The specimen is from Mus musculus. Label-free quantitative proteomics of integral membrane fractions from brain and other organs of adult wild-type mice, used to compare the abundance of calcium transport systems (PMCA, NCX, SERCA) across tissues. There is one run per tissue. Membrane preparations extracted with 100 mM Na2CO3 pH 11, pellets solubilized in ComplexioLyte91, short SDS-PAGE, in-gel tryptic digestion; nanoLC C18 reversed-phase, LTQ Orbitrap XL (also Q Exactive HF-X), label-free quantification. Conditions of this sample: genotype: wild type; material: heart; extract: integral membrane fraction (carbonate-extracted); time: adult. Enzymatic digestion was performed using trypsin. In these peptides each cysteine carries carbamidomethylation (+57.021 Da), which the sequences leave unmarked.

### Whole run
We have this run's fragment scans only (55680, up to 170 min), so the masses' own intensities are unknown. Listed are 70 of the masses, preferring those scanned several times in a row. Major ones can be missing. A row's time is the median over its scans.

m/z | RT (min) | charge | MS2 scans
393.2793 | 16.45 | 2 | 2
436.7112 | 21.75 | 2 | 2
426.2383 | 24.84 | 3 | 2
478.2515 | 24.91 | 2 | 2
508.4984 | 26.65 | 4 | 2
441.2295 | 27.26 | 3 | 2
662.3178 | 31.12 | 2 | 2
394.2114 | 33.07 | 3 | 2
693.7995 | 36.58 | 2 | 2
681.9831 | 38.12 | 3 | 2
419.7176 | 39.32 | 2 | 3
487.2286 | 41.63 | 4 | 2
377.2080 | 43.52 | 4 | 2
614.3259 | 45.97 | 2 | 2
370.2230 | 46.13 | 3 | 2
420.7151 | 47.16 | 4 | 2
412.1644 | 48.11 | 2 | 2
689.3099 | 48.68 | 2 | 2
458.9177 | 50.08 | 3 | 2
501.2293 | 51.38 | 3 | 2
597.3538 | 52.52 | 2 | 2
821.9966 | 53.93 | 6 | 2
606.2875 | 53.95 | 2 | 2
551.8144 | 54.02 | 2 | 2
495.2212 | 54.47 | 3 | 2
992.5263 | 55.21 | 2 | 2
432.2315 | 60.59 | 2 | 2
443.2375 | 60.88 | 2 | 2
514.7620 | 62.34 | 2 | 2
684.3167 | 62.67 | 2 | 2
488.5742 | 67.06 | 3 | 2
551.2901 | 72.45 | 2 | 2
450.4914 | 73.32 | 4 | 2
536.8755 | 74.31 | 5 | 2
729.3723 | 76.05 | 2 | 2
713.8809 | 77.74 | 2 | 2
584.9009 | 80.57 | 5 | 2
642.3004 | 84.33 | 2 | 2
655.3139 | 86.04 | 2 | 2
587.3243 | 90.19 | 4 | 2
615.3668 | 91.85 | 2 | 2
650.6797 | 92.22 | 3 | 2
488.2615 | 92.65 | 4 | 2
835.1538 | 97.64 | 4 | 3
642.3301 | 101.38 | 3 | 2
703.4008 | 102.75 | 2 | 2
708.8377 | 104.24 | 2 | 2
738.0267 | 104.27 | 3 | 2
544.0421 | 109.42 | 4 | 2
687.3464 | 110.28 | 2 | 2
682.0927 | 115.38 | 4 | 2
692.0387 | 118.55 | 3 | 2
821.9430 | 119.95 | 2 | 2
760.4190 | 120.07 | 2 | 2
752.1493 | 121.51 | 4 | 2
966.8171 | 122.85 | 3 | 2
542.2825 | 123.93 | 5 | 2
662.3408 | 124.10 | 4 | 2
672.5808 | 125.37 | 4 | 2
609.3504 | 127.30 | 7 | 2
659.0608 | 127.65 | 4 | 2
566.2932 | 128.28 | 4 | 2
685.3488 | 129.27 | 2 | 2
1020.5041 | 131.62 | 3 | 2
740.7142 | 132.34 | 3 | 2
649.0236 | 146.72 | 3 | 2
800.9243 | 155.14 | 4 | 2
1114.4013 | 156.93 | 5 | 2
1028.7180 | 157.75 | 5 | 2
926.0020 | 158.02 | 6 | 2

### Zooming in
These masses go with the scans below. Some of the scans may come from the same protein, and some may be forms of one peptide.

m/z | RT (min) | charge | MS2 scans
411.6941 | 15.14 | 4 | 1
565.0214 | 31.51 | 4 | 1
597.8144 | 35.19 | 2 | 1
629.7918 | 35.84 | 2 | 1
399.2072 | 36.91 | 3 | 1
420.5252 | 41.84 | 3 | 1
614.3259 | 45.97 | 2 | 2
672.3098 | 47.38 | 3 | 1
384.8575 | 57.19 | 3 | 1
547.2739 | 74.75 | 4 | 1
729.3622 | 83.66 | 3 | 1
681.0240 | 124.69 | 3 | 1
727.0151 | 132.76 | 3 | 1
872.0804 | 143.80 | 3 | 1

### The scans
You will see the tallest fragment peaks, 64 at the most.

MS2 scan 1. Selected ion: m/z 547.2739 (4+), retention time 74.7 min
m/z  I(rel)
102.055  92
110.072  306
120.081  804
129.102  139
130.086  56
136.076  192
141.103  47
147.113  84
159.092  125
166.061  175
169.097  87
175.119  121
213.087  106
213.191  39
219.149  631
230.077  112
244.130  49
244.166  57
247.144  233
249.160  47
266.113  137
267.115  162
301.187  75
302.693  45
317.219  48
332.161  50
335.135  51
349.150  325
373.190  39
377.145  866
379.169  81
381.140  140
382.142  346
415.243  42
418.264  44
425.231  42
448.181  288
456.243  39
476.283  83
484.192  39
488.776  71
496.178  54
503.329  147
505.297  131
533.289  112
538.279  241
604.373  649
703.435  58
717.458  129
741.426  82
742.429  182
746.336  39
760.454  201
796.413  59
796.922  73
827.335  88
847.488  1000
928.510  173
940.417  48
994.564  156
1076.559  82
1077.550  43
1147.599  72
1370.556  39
Assignment: VNDEHPAYLAS(fo)DEITTVRK - 0.40; alternatively another sequence or form - 0.60
From: Dynamin-like GTPase OPA1, mitochondrial (Opa1, P58281), if the peptide is right
Fragment assignments:
- 102.055: imm. E
- 110.072: imm. H
- 129.102: y1-H2O
- 130.086: y1-NH3
- 136.076: imm. Y
- 147.113: y1
- 302.693: y5 2+
- 415.243: y7-NH3 2+
- 503.329: y4
- 604.373: y5
- 717.458: y6
- 796.413: y14 2+
- 1076.559: y9
- 1147.599: y10

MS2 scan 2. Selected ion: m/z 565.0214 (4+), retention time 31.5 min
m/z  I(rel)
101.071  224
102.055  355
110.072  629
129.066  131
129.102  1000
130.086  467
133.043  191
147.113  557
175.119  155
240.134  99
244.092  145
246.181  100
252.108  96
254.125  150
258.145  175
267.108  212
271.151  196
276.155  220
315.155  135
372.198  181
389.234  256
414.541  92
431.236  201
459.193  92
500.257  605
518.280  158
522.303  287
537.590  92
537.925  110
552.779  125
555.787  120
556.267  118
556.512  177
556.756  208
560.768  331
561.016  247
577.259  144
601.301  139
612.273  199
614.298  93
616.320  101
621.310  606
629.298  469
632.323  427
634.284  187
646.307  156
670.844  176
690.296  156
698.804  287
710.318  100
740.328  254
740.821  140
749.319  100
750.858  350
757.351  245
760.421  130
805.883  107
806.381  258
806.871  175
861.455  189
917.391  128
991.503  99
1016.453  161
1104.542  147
Assignment: NRTQEQCVHNETKNELEK - 0.99
From: Dynamin-like GTPase OPA1, mitochondrial (Opa1, P58281)
Fragment assignments:
- 101.071: imm. Q
- 102.055: imm. E
- 110.072: imm. H
- 129.102: y1-H2O
- 130.086: y1-NH3
- 133.043: imm. C(cam)
- 147.113: y1
- 244.092: internal-NE
- 252.108: internal-HN
- 254.125: b2-NH3
- 258.145: y2-H2O
- 271.151: b2
- 276.155: y2
- 315.155: b5 2+
- 372.198: b3
- 389.234: y3
- 414.541: y10 3+
- 431.236: y7 2+
- 459.193: b7 2+
- 500.257: b4
- 518.280: y4
- 552.779: y9 2+
- 560.768: precursor-NH3 4+
- 561.016: precursor-NH3 4+ 13C
- 577.259: b9 2+
- 601.301: a5
- 612.273: b5-NH3
- 621.310: y10 2+
- 629.298: b5
- 632.323: y5
- 634.284: b10 2+
- 670.844: y11 2+
- 690.296: b11-NH3 2+
- 698.804: b11 2+
- 740.328: b6-NH3
- 740.821: b12-NH3 2+
- 749.319: b12 2+
- 750.858: y12 2+
- 757.351: b6
- 760.421: y6
- 805.883: y13-H2O 2+
- 806.381: y13-NH3 2+
- 861.455: y7
- 917.391: b7
- 1016.453: b8
- 1104.542: y9

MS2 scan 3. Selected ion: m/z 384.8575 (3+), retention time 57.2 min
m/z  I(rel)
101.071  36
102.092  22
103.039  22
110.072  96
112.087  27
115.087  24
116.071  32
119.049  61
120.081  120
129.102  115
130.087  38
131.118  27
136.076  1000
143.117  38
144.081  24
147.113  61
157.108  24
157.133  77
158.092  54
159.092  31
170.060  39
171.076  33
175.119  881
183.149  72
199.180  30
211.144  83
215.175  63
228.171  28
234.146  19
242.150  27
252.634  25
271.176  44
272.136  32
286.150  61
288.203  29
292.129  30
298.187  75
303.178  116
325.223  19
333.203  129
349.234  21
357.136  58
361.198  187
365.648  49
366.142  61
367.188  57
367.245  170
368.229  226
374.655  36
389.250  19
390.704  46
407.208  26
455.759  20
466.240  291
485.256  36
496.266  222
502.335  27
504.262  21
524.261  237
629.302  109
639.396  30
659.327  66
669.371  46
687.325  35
Assignment: RGFYYYQR - 0.99
From: Dynamin-like GTPase OPA1, mitochondrial (Opa1, P58281)
Fragment assignments:
- 101.071: imm. Q
- 112.087: imm. R-NH3
- 120.081: imm. F
- 136.076: imm. Y
- 157.108: y1-H2O
- 158.092: y1-NH3
- 175.119: y1
- 286.150: y2-NH3
- 292.129: internal-YQ
- 303.178: y2
- 333.203: a3
- 361.198: b3
- 466.240: y3
- 496.266: a4
- 524.261: b4
- 629.302: y4
- 659.327: a5
- 687.325: b5

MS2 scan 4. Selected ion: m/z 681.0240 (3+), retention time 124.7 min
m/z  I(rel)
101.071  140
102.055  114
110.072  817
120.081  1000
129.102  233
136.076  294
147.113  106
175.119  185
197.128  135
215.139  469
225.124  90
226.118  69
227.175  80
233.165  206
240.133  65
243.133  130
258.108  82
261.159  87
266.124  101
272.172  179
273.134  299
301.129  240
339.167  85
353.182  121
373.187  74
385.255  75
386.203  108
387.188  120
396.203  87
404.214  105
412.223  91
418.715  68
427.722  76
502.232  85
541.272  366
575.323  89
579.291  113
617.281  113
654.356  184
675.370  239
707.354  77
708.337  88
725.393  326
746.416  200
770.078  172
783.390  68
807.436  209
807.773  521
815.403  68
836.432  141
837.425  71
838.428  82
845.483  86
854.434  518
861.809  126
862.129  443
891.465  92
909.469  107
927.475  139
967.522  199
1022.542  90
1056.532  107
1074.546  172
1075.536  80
Assignment: EIQEKLDAFIEALHQEK - 0.99
From: Dynamin-like GTPase OPA1, mitochondrial (Opa1, P58281)
Fragment assignments:
- 101.071: imm. Q
- 102.055: a1
- 110.072: imm. H
- 120.081: imm. F
- 129.102: y1-H2O
- 147.113: y1
- 215.139: a2
- 225.124: b2-H2O
- 233.165: internal-FI-CO
- 243.133: b2
- 258.108: internal-QE
- 261.159: internal-FI
- 266.124: internal-HQ
- 353.182: b3-H2O
- 386.203: y3-H2O
- 387.188: y3-NH3
- 404.214: y3
- 418.715: y7-H2O 2+
- 427.722: y7 2+
- 541.272: y4
- 654.356: y5
- 725.393: y6
- 836.432: y7-H2O
- 838.428: b7-H2O
- 854.434: y7
- 909.469: b8-H2O
- 927.475: b8
- 967.522: y8
- 1056.532: b9-H2O
- 1074.546: b9

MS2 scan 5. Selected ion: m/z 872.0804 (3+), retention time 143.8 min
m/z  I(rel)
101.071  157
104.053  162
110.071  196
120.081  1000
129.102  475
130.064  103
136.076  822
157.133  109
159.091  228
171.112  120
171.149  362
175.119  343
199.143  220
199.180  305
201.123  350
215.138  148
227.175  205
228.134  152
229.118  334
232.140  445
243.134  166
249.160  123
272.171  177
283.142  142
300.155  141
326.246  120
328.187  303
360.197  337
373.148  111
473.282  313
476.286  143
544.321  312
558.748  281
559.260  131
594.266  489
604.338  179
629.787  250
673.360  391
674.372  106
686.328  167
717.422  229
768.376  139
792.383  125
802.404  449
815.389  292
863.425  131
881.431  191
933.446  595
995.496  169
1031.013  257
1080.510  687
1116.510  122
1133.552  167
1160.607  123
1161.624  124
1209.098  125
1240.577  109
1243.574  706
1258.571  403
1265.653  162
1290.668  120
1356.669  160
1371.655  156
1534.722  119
Assignment: S(fo)ISDKQQWDAAIYFMEEALQGR - 0.40; alternatively SIS(fo)DKQQWDAAIYFMEEALQGR - 0.35; alternatively (fo)-SISDKQQWDAAIYFMEEALQGR - 0.05; alternatively another sequence or form - 0.20
The doubt is over which residue is modified.
From: Dynamin-like GTPase OPA1, mitochondrial (Opa1, P58281)
Fragment assignments (first sequence):
- 101.071: imm. Q
- 104.053: imm. M
- 120.081: imm. F
- 136.076: imm. Y
- 159.091: imm. W
- 175.119: y1
- 201.123: a2
- 229.118: b2
- 232.140: y2
- 360.197: y3
- 373.148: internal-WDA
- 473.282: y4
- 544.321: y5
- 558.748: b9 2+
- 594.266: b10 2+
- 629.787: b11 2+
- 673.360: y6
- 686.328: b12 2+
- 802.404: y7
- 815.389: b7
- 933.446: y8
- 1080.510: y9
- 1116.510: b9
- 1243.574: y10
- 1258.571: b11
- 1356.669: y11
- 1371.655: b12
- 1534.722: b13

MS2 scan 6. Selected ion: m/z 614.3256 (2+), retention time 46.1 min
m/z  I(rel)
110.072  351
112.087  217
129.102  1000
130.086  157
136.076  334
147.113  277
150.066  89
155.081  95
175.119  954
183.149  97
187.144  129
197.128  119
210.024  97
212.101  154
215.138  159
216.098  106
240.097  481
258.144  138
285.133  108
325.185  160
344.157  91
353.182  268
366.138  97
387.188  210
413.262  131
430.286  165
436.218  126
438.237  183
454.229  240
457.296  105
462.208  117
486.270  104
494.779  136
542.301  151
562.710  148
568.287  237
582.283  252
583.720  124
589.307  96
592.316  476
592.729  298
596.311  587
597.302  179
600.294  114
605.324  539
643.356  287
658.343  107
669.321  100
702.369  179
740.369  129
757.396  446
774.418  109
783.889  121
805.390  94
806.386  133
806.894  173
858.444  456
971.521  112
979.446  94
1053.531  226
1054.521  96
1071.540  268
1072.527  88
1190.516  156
Assignment: (pyro)-QQLTNTEVRR - 0.99
From: Dynamin-like GTPase OPA1, mitochondrial (Opa1, P58281)
Fragment assignments:
- 112.087: imm. R-NH3
- 175.119: y1
- 187.144: internal-LT-CO
- 197.128: internal-LT-H2O
- 212.101: a2
- 215.138: internal-LT
- 216.098: internal-TN
- 240.097: b2
- 325.185: a3
- 353.182: b3
- 413.262: y3-NH3
- 430.286: y3
- 436.218: b4-H2O
- 438.237: y7 2+
- 454.229: b4
- 486.270: y8-NH3 2+
- 494.779: y8 2+
- 542.301: y4-NH3
- 605.324: precursor-H2O 2+
- 643.356: y5-NH3
- 669.321: b6
- 757.396: y6-NH3
- 774.418: y6
- 858.444: y7-NH3
- 971.521: y8-NH3
- 1053.531: b9

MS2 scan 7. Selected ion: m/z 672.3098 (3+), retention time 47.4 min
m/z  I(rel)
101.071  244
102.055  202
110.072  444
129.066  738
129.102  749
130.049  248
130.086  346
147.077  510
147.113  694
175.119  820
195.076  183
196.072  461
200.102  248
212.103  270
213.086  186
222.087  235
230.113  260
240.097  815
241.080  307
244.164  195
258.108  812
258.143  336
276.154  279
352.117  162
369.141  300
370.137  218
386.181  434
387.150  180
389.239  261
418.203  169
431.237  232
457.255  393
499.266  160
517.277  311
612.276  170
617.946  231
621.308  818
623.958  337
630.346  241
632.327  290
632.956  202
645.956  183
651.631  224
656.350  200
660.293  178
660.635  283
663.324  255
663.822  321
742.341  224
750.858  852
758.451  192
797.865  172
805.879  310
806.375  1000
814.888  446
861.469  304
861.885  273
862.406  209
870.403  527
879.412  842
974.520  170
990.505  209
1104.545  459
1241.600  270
Assignment: T(fo)QEQCVHNETKNELEK - 0.45; alternatively (fo)-TQEQCVHNETKNELEK - 0.40; alternatively another sequence or form - 0.15
The doubt is over which residue is modified.
From: Dynamin-like GTPase OPA1, mitochondrial (Opa1, P58281)
Fragment assignments (first sequence):
- 101.071: imm. Q
- 102.055: a1
- 110.072: imm. H
- 129.102: y1-H2O
- 130.086: y1-NH3
- 147.113: y1
- 230.113: a2
- 240.097: b2-H2O
- 241.080: b2-NH3
- 258.108: b2
- 258.143: y2-H2O
- 276.154: y2
- 369.141: b3-H2O
- 387.150: b3
- 389.239: y3
- 431.237: y7 2+
- 621.308: y10 2+
- 632.327: y5
- 742.341: y12-NH3 2+
- 750.858: y12 2+
- 805.879: y13-H2O 2+
- 806.375: y13-NH3 2+
- 814.888: y13 2+
- 861.469: y7
- 861.885: b14-NH3 2+
- 879.412: y14 2+
- 990.505: y8
- 1104.545: y9
- 1241.600: y10

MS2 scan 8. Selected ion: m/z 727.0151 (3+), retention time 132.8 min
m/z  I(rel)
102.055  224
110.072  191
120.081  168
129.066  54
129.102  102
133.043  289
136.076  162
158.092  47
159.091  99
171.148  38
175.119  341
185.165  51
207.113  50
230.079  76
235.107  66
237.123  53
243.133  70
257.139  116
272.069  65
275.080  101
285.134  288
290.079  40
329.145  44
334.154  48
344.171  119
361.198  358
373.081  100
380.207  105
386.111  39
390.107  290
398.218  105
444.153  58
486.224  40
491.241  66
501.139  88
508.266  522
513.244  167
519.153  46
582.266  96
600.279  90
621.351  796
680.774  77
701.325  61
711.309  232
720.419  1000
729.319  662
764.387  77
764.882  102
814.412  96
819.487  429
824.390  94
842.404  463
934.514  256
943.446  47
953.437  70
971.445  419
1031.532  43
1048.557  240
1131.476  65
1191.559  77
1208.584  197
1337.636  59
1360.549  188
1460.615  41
Assignment: HFIDSELECNDVVLFWR - 0.99
From: Dynamin-like GTPase OPA1, mitochondrial (Opa1, P58281)
Fragment assignments:
- 102.055: imm. E
- 110.072: imm. H
- 120.081: imm. F
- 133.043: imm. C(cam)
- 158.092: y1-NH3
- 159.091: imm. W
- 175.119: y1
- 230.079: internal-ND
- 243.133: internal-EL
- 257.139: a2
- 272.069: internal-EC-H2O
- 275.080: internal-CN
- 285.134: b2
- 290.079: internal-EC
- 329.145: internal-NDV
- 334.154: internal-FW
- 344.171: y2-NH3
- 361.198: y2
- 380.207: b3-H2O
- 390.107: internal-CND
- 398.218: b3
- 486.224: b8 2+
- 491.241: y3-NH3
- 508.266: y3
- 513.244: b4
- 519.153: internal-ECND
- 582.266: b5-H2O
- 600.279: b5
- 621.351: y4
- 680.774: b11 2+
- 701.325: a6
- 711.309: b6-H2O
- 720.419: y5
- 729.319: b6
- 814.412: a7
- 819.487: y6
- 824.390: b7-H2O
- 842.404: b7
- 934.514: y7
- 943.446: a8
- 953.437: b8-H2O
- 971.445: b8
- 1031.532: y8-NH3
- 1048.557: y8
- 1131.476: b9
- 1191.559: y9-NH3
- 1208.584: y9
- 1337.636: y10
- 1360.549: b11

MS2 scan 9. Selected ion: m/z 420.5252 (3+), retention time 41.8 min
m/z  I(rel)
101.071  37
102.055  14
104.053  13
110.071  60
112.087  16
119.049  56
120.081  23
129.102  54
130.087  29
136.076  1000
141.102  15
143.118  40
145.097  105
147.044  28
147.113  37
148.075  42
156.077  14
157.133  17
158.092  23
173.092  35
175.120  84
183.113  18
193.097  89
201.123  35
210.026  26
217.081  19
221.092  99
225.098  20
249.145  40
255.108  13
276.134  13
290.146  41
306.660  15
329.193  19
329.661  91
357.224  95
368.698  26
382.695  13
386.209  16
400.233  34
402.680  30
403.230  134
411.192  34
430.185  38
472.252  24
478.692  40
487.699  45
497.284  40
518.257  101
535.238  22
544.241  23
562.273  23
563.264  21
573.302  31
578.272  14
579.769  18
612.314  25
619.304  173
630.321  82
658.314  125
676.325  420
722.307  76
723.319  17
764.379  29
Assignment: TALN(deam)HCNLCR - 0.90
From: Dynamin-like GTPase OPA1, mitochondrial (Opa1, P58281)
Fragment assignments:
- 110.071: imm. H
- 112.087: imm. R-NH3
- 145.097: a2
- 158.092: y1-NH3
- 173.092: b2
- 175.120: y1
- 430.185: y6 2+
- 487.699: y7 2+
- 544.241: y8 2+
- 562.273: y4
- 722.307: y5

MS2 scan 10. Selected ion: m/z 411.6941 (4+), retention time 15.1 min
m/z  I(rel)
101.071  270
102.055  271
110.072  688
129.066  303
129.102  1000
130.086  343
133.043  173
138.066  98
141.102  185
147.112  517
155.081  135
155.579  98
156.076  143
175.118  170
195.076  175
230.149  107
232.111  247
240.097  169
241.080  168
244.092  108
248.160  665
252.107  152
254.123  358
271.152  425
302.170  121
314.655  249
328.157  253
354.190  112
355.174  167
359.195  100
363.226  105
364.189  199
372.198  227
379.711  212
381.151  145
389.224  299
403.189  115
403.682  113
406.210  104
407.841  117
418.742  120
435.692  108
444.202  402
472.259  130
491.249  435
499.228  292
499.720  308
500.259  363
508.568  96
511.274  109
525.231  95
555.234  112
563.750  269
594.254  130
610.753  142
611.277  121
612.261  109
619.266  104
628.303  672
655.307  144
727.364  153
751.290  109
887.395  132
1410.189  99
Relative to scan 2, this peptide measures about 613.31 Da lighter. Recurring here: that scan's b2, b3, b4 and y1. Shifted by that mass, divided by the ion's charge: scan 2's y10 2+ to 314.655 (y5 2+ here), y11 2+ to 364.189 (y6 2+ here), y12 2+ to 444.202 (y7 2+ here).
Assignment: NRTQEQCVHNETK - 0.99
From: Dynamin-like GTPase OPA1, mitochondrial (Opa1, P58281)
Fragment assignments:
- 101.071: imm. Q
- 102.055: imm. E
- 110.072: imm. H
- 129.102: y1-H2O
- 130.086: y1-NH3
- 133.043: imm. C(cam)
- 147.112: y1
- 230.149: y2-H2O
- 244.092: internal-NE
- 248.160: y2
- 252.107: internal-HN
- 254.123: b2-NH3
- 271.152: b2
- 314.655: y5 2+
- 354.190: b3-H2O
- 355.174: b3-NH3
- 359.195: y3-H2O
- 364.189: y6 2+
- 372.198: b3
- 381.151: internal-HNE
- 435.692: y7-NH3 2+
- 444.202: y7 2+
- 472.259: a4
- 491.249: y4
- 499.228: y8-H2O 2+
- 499.720: b8-H2O 2+
- 500.259: b4
- 563.750: y9-H2O 2+
- 611.277: y5-NH3
- 628.303: y5
- 727.364: y6
- 887.395: y7

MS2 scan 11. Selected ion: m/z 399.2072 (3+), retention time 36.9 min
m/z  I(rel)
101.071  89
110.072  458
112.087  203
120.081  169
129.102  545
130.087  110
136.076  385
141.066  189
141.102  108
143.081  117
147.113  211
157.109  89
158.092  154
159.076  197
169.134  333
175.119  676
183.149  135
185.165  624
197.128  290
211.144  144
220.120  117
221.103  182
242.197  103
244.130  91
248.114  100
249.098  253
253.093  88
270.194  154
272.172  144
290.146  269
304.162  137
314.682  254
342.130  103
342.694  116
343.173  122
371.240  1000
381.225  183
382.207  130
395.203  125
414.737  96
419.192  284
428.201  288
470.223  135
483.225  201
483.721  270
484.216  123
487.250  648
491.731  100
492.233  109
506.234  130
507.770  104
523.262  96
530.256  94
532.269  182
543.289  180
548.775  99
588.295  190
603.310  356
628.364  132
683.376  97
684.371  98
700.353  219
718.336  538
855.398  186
Assignment: VIQHN(deam)ALEDR - 0.99
From: Dynamin-like GTPase OPA1, mitochondrial (Opa1, P58281)
Fragment assignments:
- 101.071: imm. Q
- 110.072: imm. H
- 112.087: imm. R-NH3
- 157.109: y1-H2O
- 158.092: y1-NH3
- 175.119: y1
- 185.165: a2
- 290.146: y2
- 419.192: y3
- 428.201: y7 2+
- 483.225: y8-H2O 2+
- 483.721: y8-NH3 2+
- 492.233: y8 2+
- 532.269: y4
- 548.775: y9 2+
- 603.310: y5
- 718.336: y6
- 855.398: y7

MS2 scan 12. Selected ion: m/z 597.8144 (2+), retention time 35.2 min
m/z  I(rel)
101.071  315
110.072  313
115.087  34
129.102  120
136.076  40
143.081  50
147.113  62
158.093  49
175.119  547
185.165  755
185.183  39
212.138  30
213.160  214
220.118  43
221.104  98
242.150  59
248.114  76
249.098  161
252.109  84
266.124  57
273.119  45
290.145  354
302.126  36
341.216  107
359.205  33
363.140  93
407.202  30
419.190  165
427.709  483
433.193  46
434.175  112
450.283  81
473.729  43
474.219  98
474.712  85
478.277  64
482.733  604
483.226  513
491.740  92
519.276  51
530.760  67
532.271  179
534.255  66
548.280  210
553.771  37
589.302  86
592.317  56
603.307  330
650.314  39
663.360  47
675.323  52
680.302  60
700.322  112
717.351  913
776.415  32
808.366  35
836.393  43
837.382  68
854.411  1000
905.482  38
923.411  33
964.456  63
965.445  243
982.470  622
Compared with scan 11, the neutral mass is about 0.99 Da lighter. Shared peaks include scan 11's y1, y2, y3, y4 and y5. Moved by the same mass, divided by the ion's charge: scan 11's y6 to 717.351, y7 to 854.411, y7 2+ to 427.709, y8 2+ to 491.740, y9 2+ to 548.280.
Assignment: VIQHNALEDR - 0.99
From: Dynamin-like GTPase OPA1, mitochondrial (Opa1, P58281)
Fragment assignments:
- 101.071: imm. Q
- 110.072: imm. H
- 158.093: y1-NH3
- 175.119: y1
- 185.165: a2
- 213.160: b2
- 242.150: internal-IQ
- 252.109: internal-HN
- 266.124: internal-QH
- 273.119: y2-NH3
- 290.145: y2
- 341.216: b3
- 419.190: y3
- 427.709: y7 2+
- 450.283: a4
- 478.277: b4
- 482.733: y8-H2O 2+
- 483.226: y8-NH3 2+
- 491.740: y8 2+
- 532.271: y4
- 548.280: y9 2+
- 589.302: precursor-NH3 2+
- 592.317: b5
- 603.307: y5
- 663.360: b6
- 700.322: y6-NH3
- 717.351: y6
- 836.393: y7-H2O
- 837.382: y7-NH3
- 854.411: y7
- 905.482: b8
- 964.456: y8-H2O
- 965.445: y8-NH3
- 982.470: y8

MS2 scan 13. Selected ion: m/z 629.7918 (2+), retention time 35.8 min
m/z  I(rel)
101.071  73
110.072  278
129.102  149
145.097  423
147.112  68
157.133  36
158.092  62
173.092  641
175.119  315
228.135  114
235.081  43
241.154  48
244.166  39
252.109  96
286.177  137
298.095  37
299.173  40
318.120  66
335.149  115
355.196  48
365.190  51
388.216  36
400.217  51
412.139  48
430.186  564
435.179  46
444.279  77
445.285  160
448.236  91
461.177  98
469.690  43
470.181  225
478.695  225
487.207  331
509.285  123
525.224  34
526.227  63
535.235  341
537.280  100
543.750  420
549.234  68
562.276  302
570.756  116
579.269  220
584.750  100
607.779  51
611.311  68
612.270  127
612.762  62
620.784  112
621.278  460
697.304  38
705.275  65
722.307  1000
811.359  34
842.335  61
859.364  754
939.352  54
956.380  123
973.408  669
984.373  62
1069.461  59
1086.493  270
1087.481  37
Relative to scan 9, the neutral mass is about 0.98 Da lighter. Recurring here: that scan's b2, y1, y4, y5 and y6 2+. Shifted by that mass, divided by the ion's charge: that scan's y7 2+ to 487.207, y8 2+ to 543.750.
Assignment: TALNHCNLCR - 0.99
From: Dynamin-like GTPase OPA1, mitochondrial (Opa1, P58281)
Fragment assignments:
- 110.072: imm. H
- 145.097: a2
- 158.092: y1-NH3
- 173.092: b2
- 175.119: y1
- 228.135: internal-LN
- 252.109: internal-NH
- 286.177: b3
- 298.095: internal-HC
- 299.173: internal-ALN
- 318.120: y2-NH3
- 335.149: y2
- 365.190: internal-LNH
- 400.217: b4
- 412.139: internal-NHC
- 430.186: y6 2+
- 448.236: y3
- 478.695: y7-NH3 2+
- 487.207: y7 2+
- 509.285: a5
- 525.224: internal-LNHC
- 535.235: y8-NH3 2+
- 537.280: b5
- 543.750: y8 2+
- 562.276: y4
- 570.756: y9-NH3 2+
- 579.269: y9 2+
- 620.784: precursor-H2O 2+
- 621.278: precursor-NH3 2+
- 697.304: b6
- 705.275: y5-NH3
- 722.307: y5
- 811.359: b7
- 842.335: y6-NH3
- 859.364: y6
- 956.380: y7-NH3
- 973.408: y7
- 1069.461: y8-NH3
- 1086.493: y8

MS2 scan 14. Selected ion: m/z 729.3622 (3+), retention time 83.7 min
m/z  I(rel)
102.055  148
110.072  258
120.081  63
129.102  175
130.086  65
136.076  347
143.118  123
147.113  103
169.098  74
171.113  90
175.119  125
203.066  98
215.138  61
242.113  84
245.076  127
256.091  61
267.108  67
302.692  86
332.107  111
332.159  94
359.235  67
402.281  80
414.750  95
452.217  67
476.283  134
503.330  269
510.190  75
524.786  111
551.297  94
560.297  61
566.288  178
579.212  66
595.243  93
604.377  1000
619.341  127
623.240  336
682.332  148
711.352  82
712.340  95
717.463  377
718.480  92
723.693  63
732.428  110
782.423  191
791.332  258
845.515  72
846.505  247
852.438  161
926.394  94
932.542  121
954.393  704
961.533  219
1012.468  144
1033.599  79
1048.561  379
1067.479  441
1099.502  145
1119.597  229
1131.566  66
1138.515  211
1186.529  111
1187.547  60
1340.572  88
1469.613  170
Assignment: (fo)-VNDEHPAYLASDEITTVRK - 0.90
From: Dynamin-like GTPase OPA1, mitochondrial (Opa1, P58281)
Fragment assignments:
- 102.055: imm. E
- 110.072: imm. H
- 129.102: y1-H2O
- 130.086: y1-NH3
- 136.076: imm. Y
- 147.113: y1
- 169.098: internal-PA
- 203.066: internal-SD
- 215.138: internal-IT
- 242.113: b2
- 245.076: internal-DE
- 267.108: internal-EH
- 302.692: y5 2+
- 332.107: internal-SDE
- 332.159: internal-PAY
- 359.235: y6 2+
- 402.281: y3
- 414.750: y7-H2O 2+
- 503.330: y4
- 524.786: y9 2+
- 551.297: y10-H2O 2+
- 560.297: y10 2+
- 595.243: a5
- 604.377: y5
- 623.240: b5
- 717.463: y6
- 723.693: precursor-NH3 3+
- 782.423: y14 2+
- 791.332: b7
- 846.505: y7
- 926.394: a8
- 954.393: b8
- 961.533: y8
- 1048.561: y9
- 1067.479: b9
- 1119.597: y10
- 1138.515: b10
- 1340.572: b12
- 1469.613: b13

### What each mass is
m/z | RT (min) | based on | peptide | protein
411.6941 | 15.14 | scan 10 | NRTQEQCVHNETK | Opa1
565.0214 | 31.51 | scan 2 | NRTQEQCVHNETKNELEK | Opa1
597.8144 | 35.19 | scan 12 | VIQHNALEDR | Opa1
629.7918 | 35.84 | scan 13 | TALNHCNLCR | Opa1
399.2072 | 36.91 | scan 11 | VIQHN(deam)ALEDR | Opa1
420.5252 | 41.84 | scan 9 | TALN(deam)HCNLCR | Opa1
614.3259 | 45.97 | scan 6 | (pyro)-QQLTNTEVRR | Opa1
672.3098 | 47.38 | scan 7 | T(fo)QEQCVHNETKNELEK (site uncertain) | Opa1
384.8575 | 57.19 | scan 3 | RGFYYYQR | Opa1
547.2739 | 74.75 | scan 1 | VNDEHPAYLAS(fo)DEITTVRK (only a guess) | Opa1, if the peptide is right
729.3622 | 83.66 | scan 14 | (fo)-VNDEHPAYLASDEITTVRK | Opa1
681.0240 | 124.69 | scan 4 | EIQEKLDAFIEALHQEK | Opa1
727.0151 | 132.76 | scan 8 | HFIDSELECNDVVLFWR | Opa1
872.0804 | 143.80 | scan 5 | S(fo)ISDKQQWDAAIYFMEEALQGR (site uncertain) | Opa1

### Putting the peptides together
- Scans 2, 3, 4, 5, 6, 7, 8, 9, 10, 11, 12, 13 and 14: 11 peptides of Dynamin-like GTPase OPA1, mitochondrial (Opa1, P58281). These scans cover residues 724-755, 780-797, 801-819, 848-882, 896-905 and 944-960 of its 960 residues. Scan 1 may belong here too.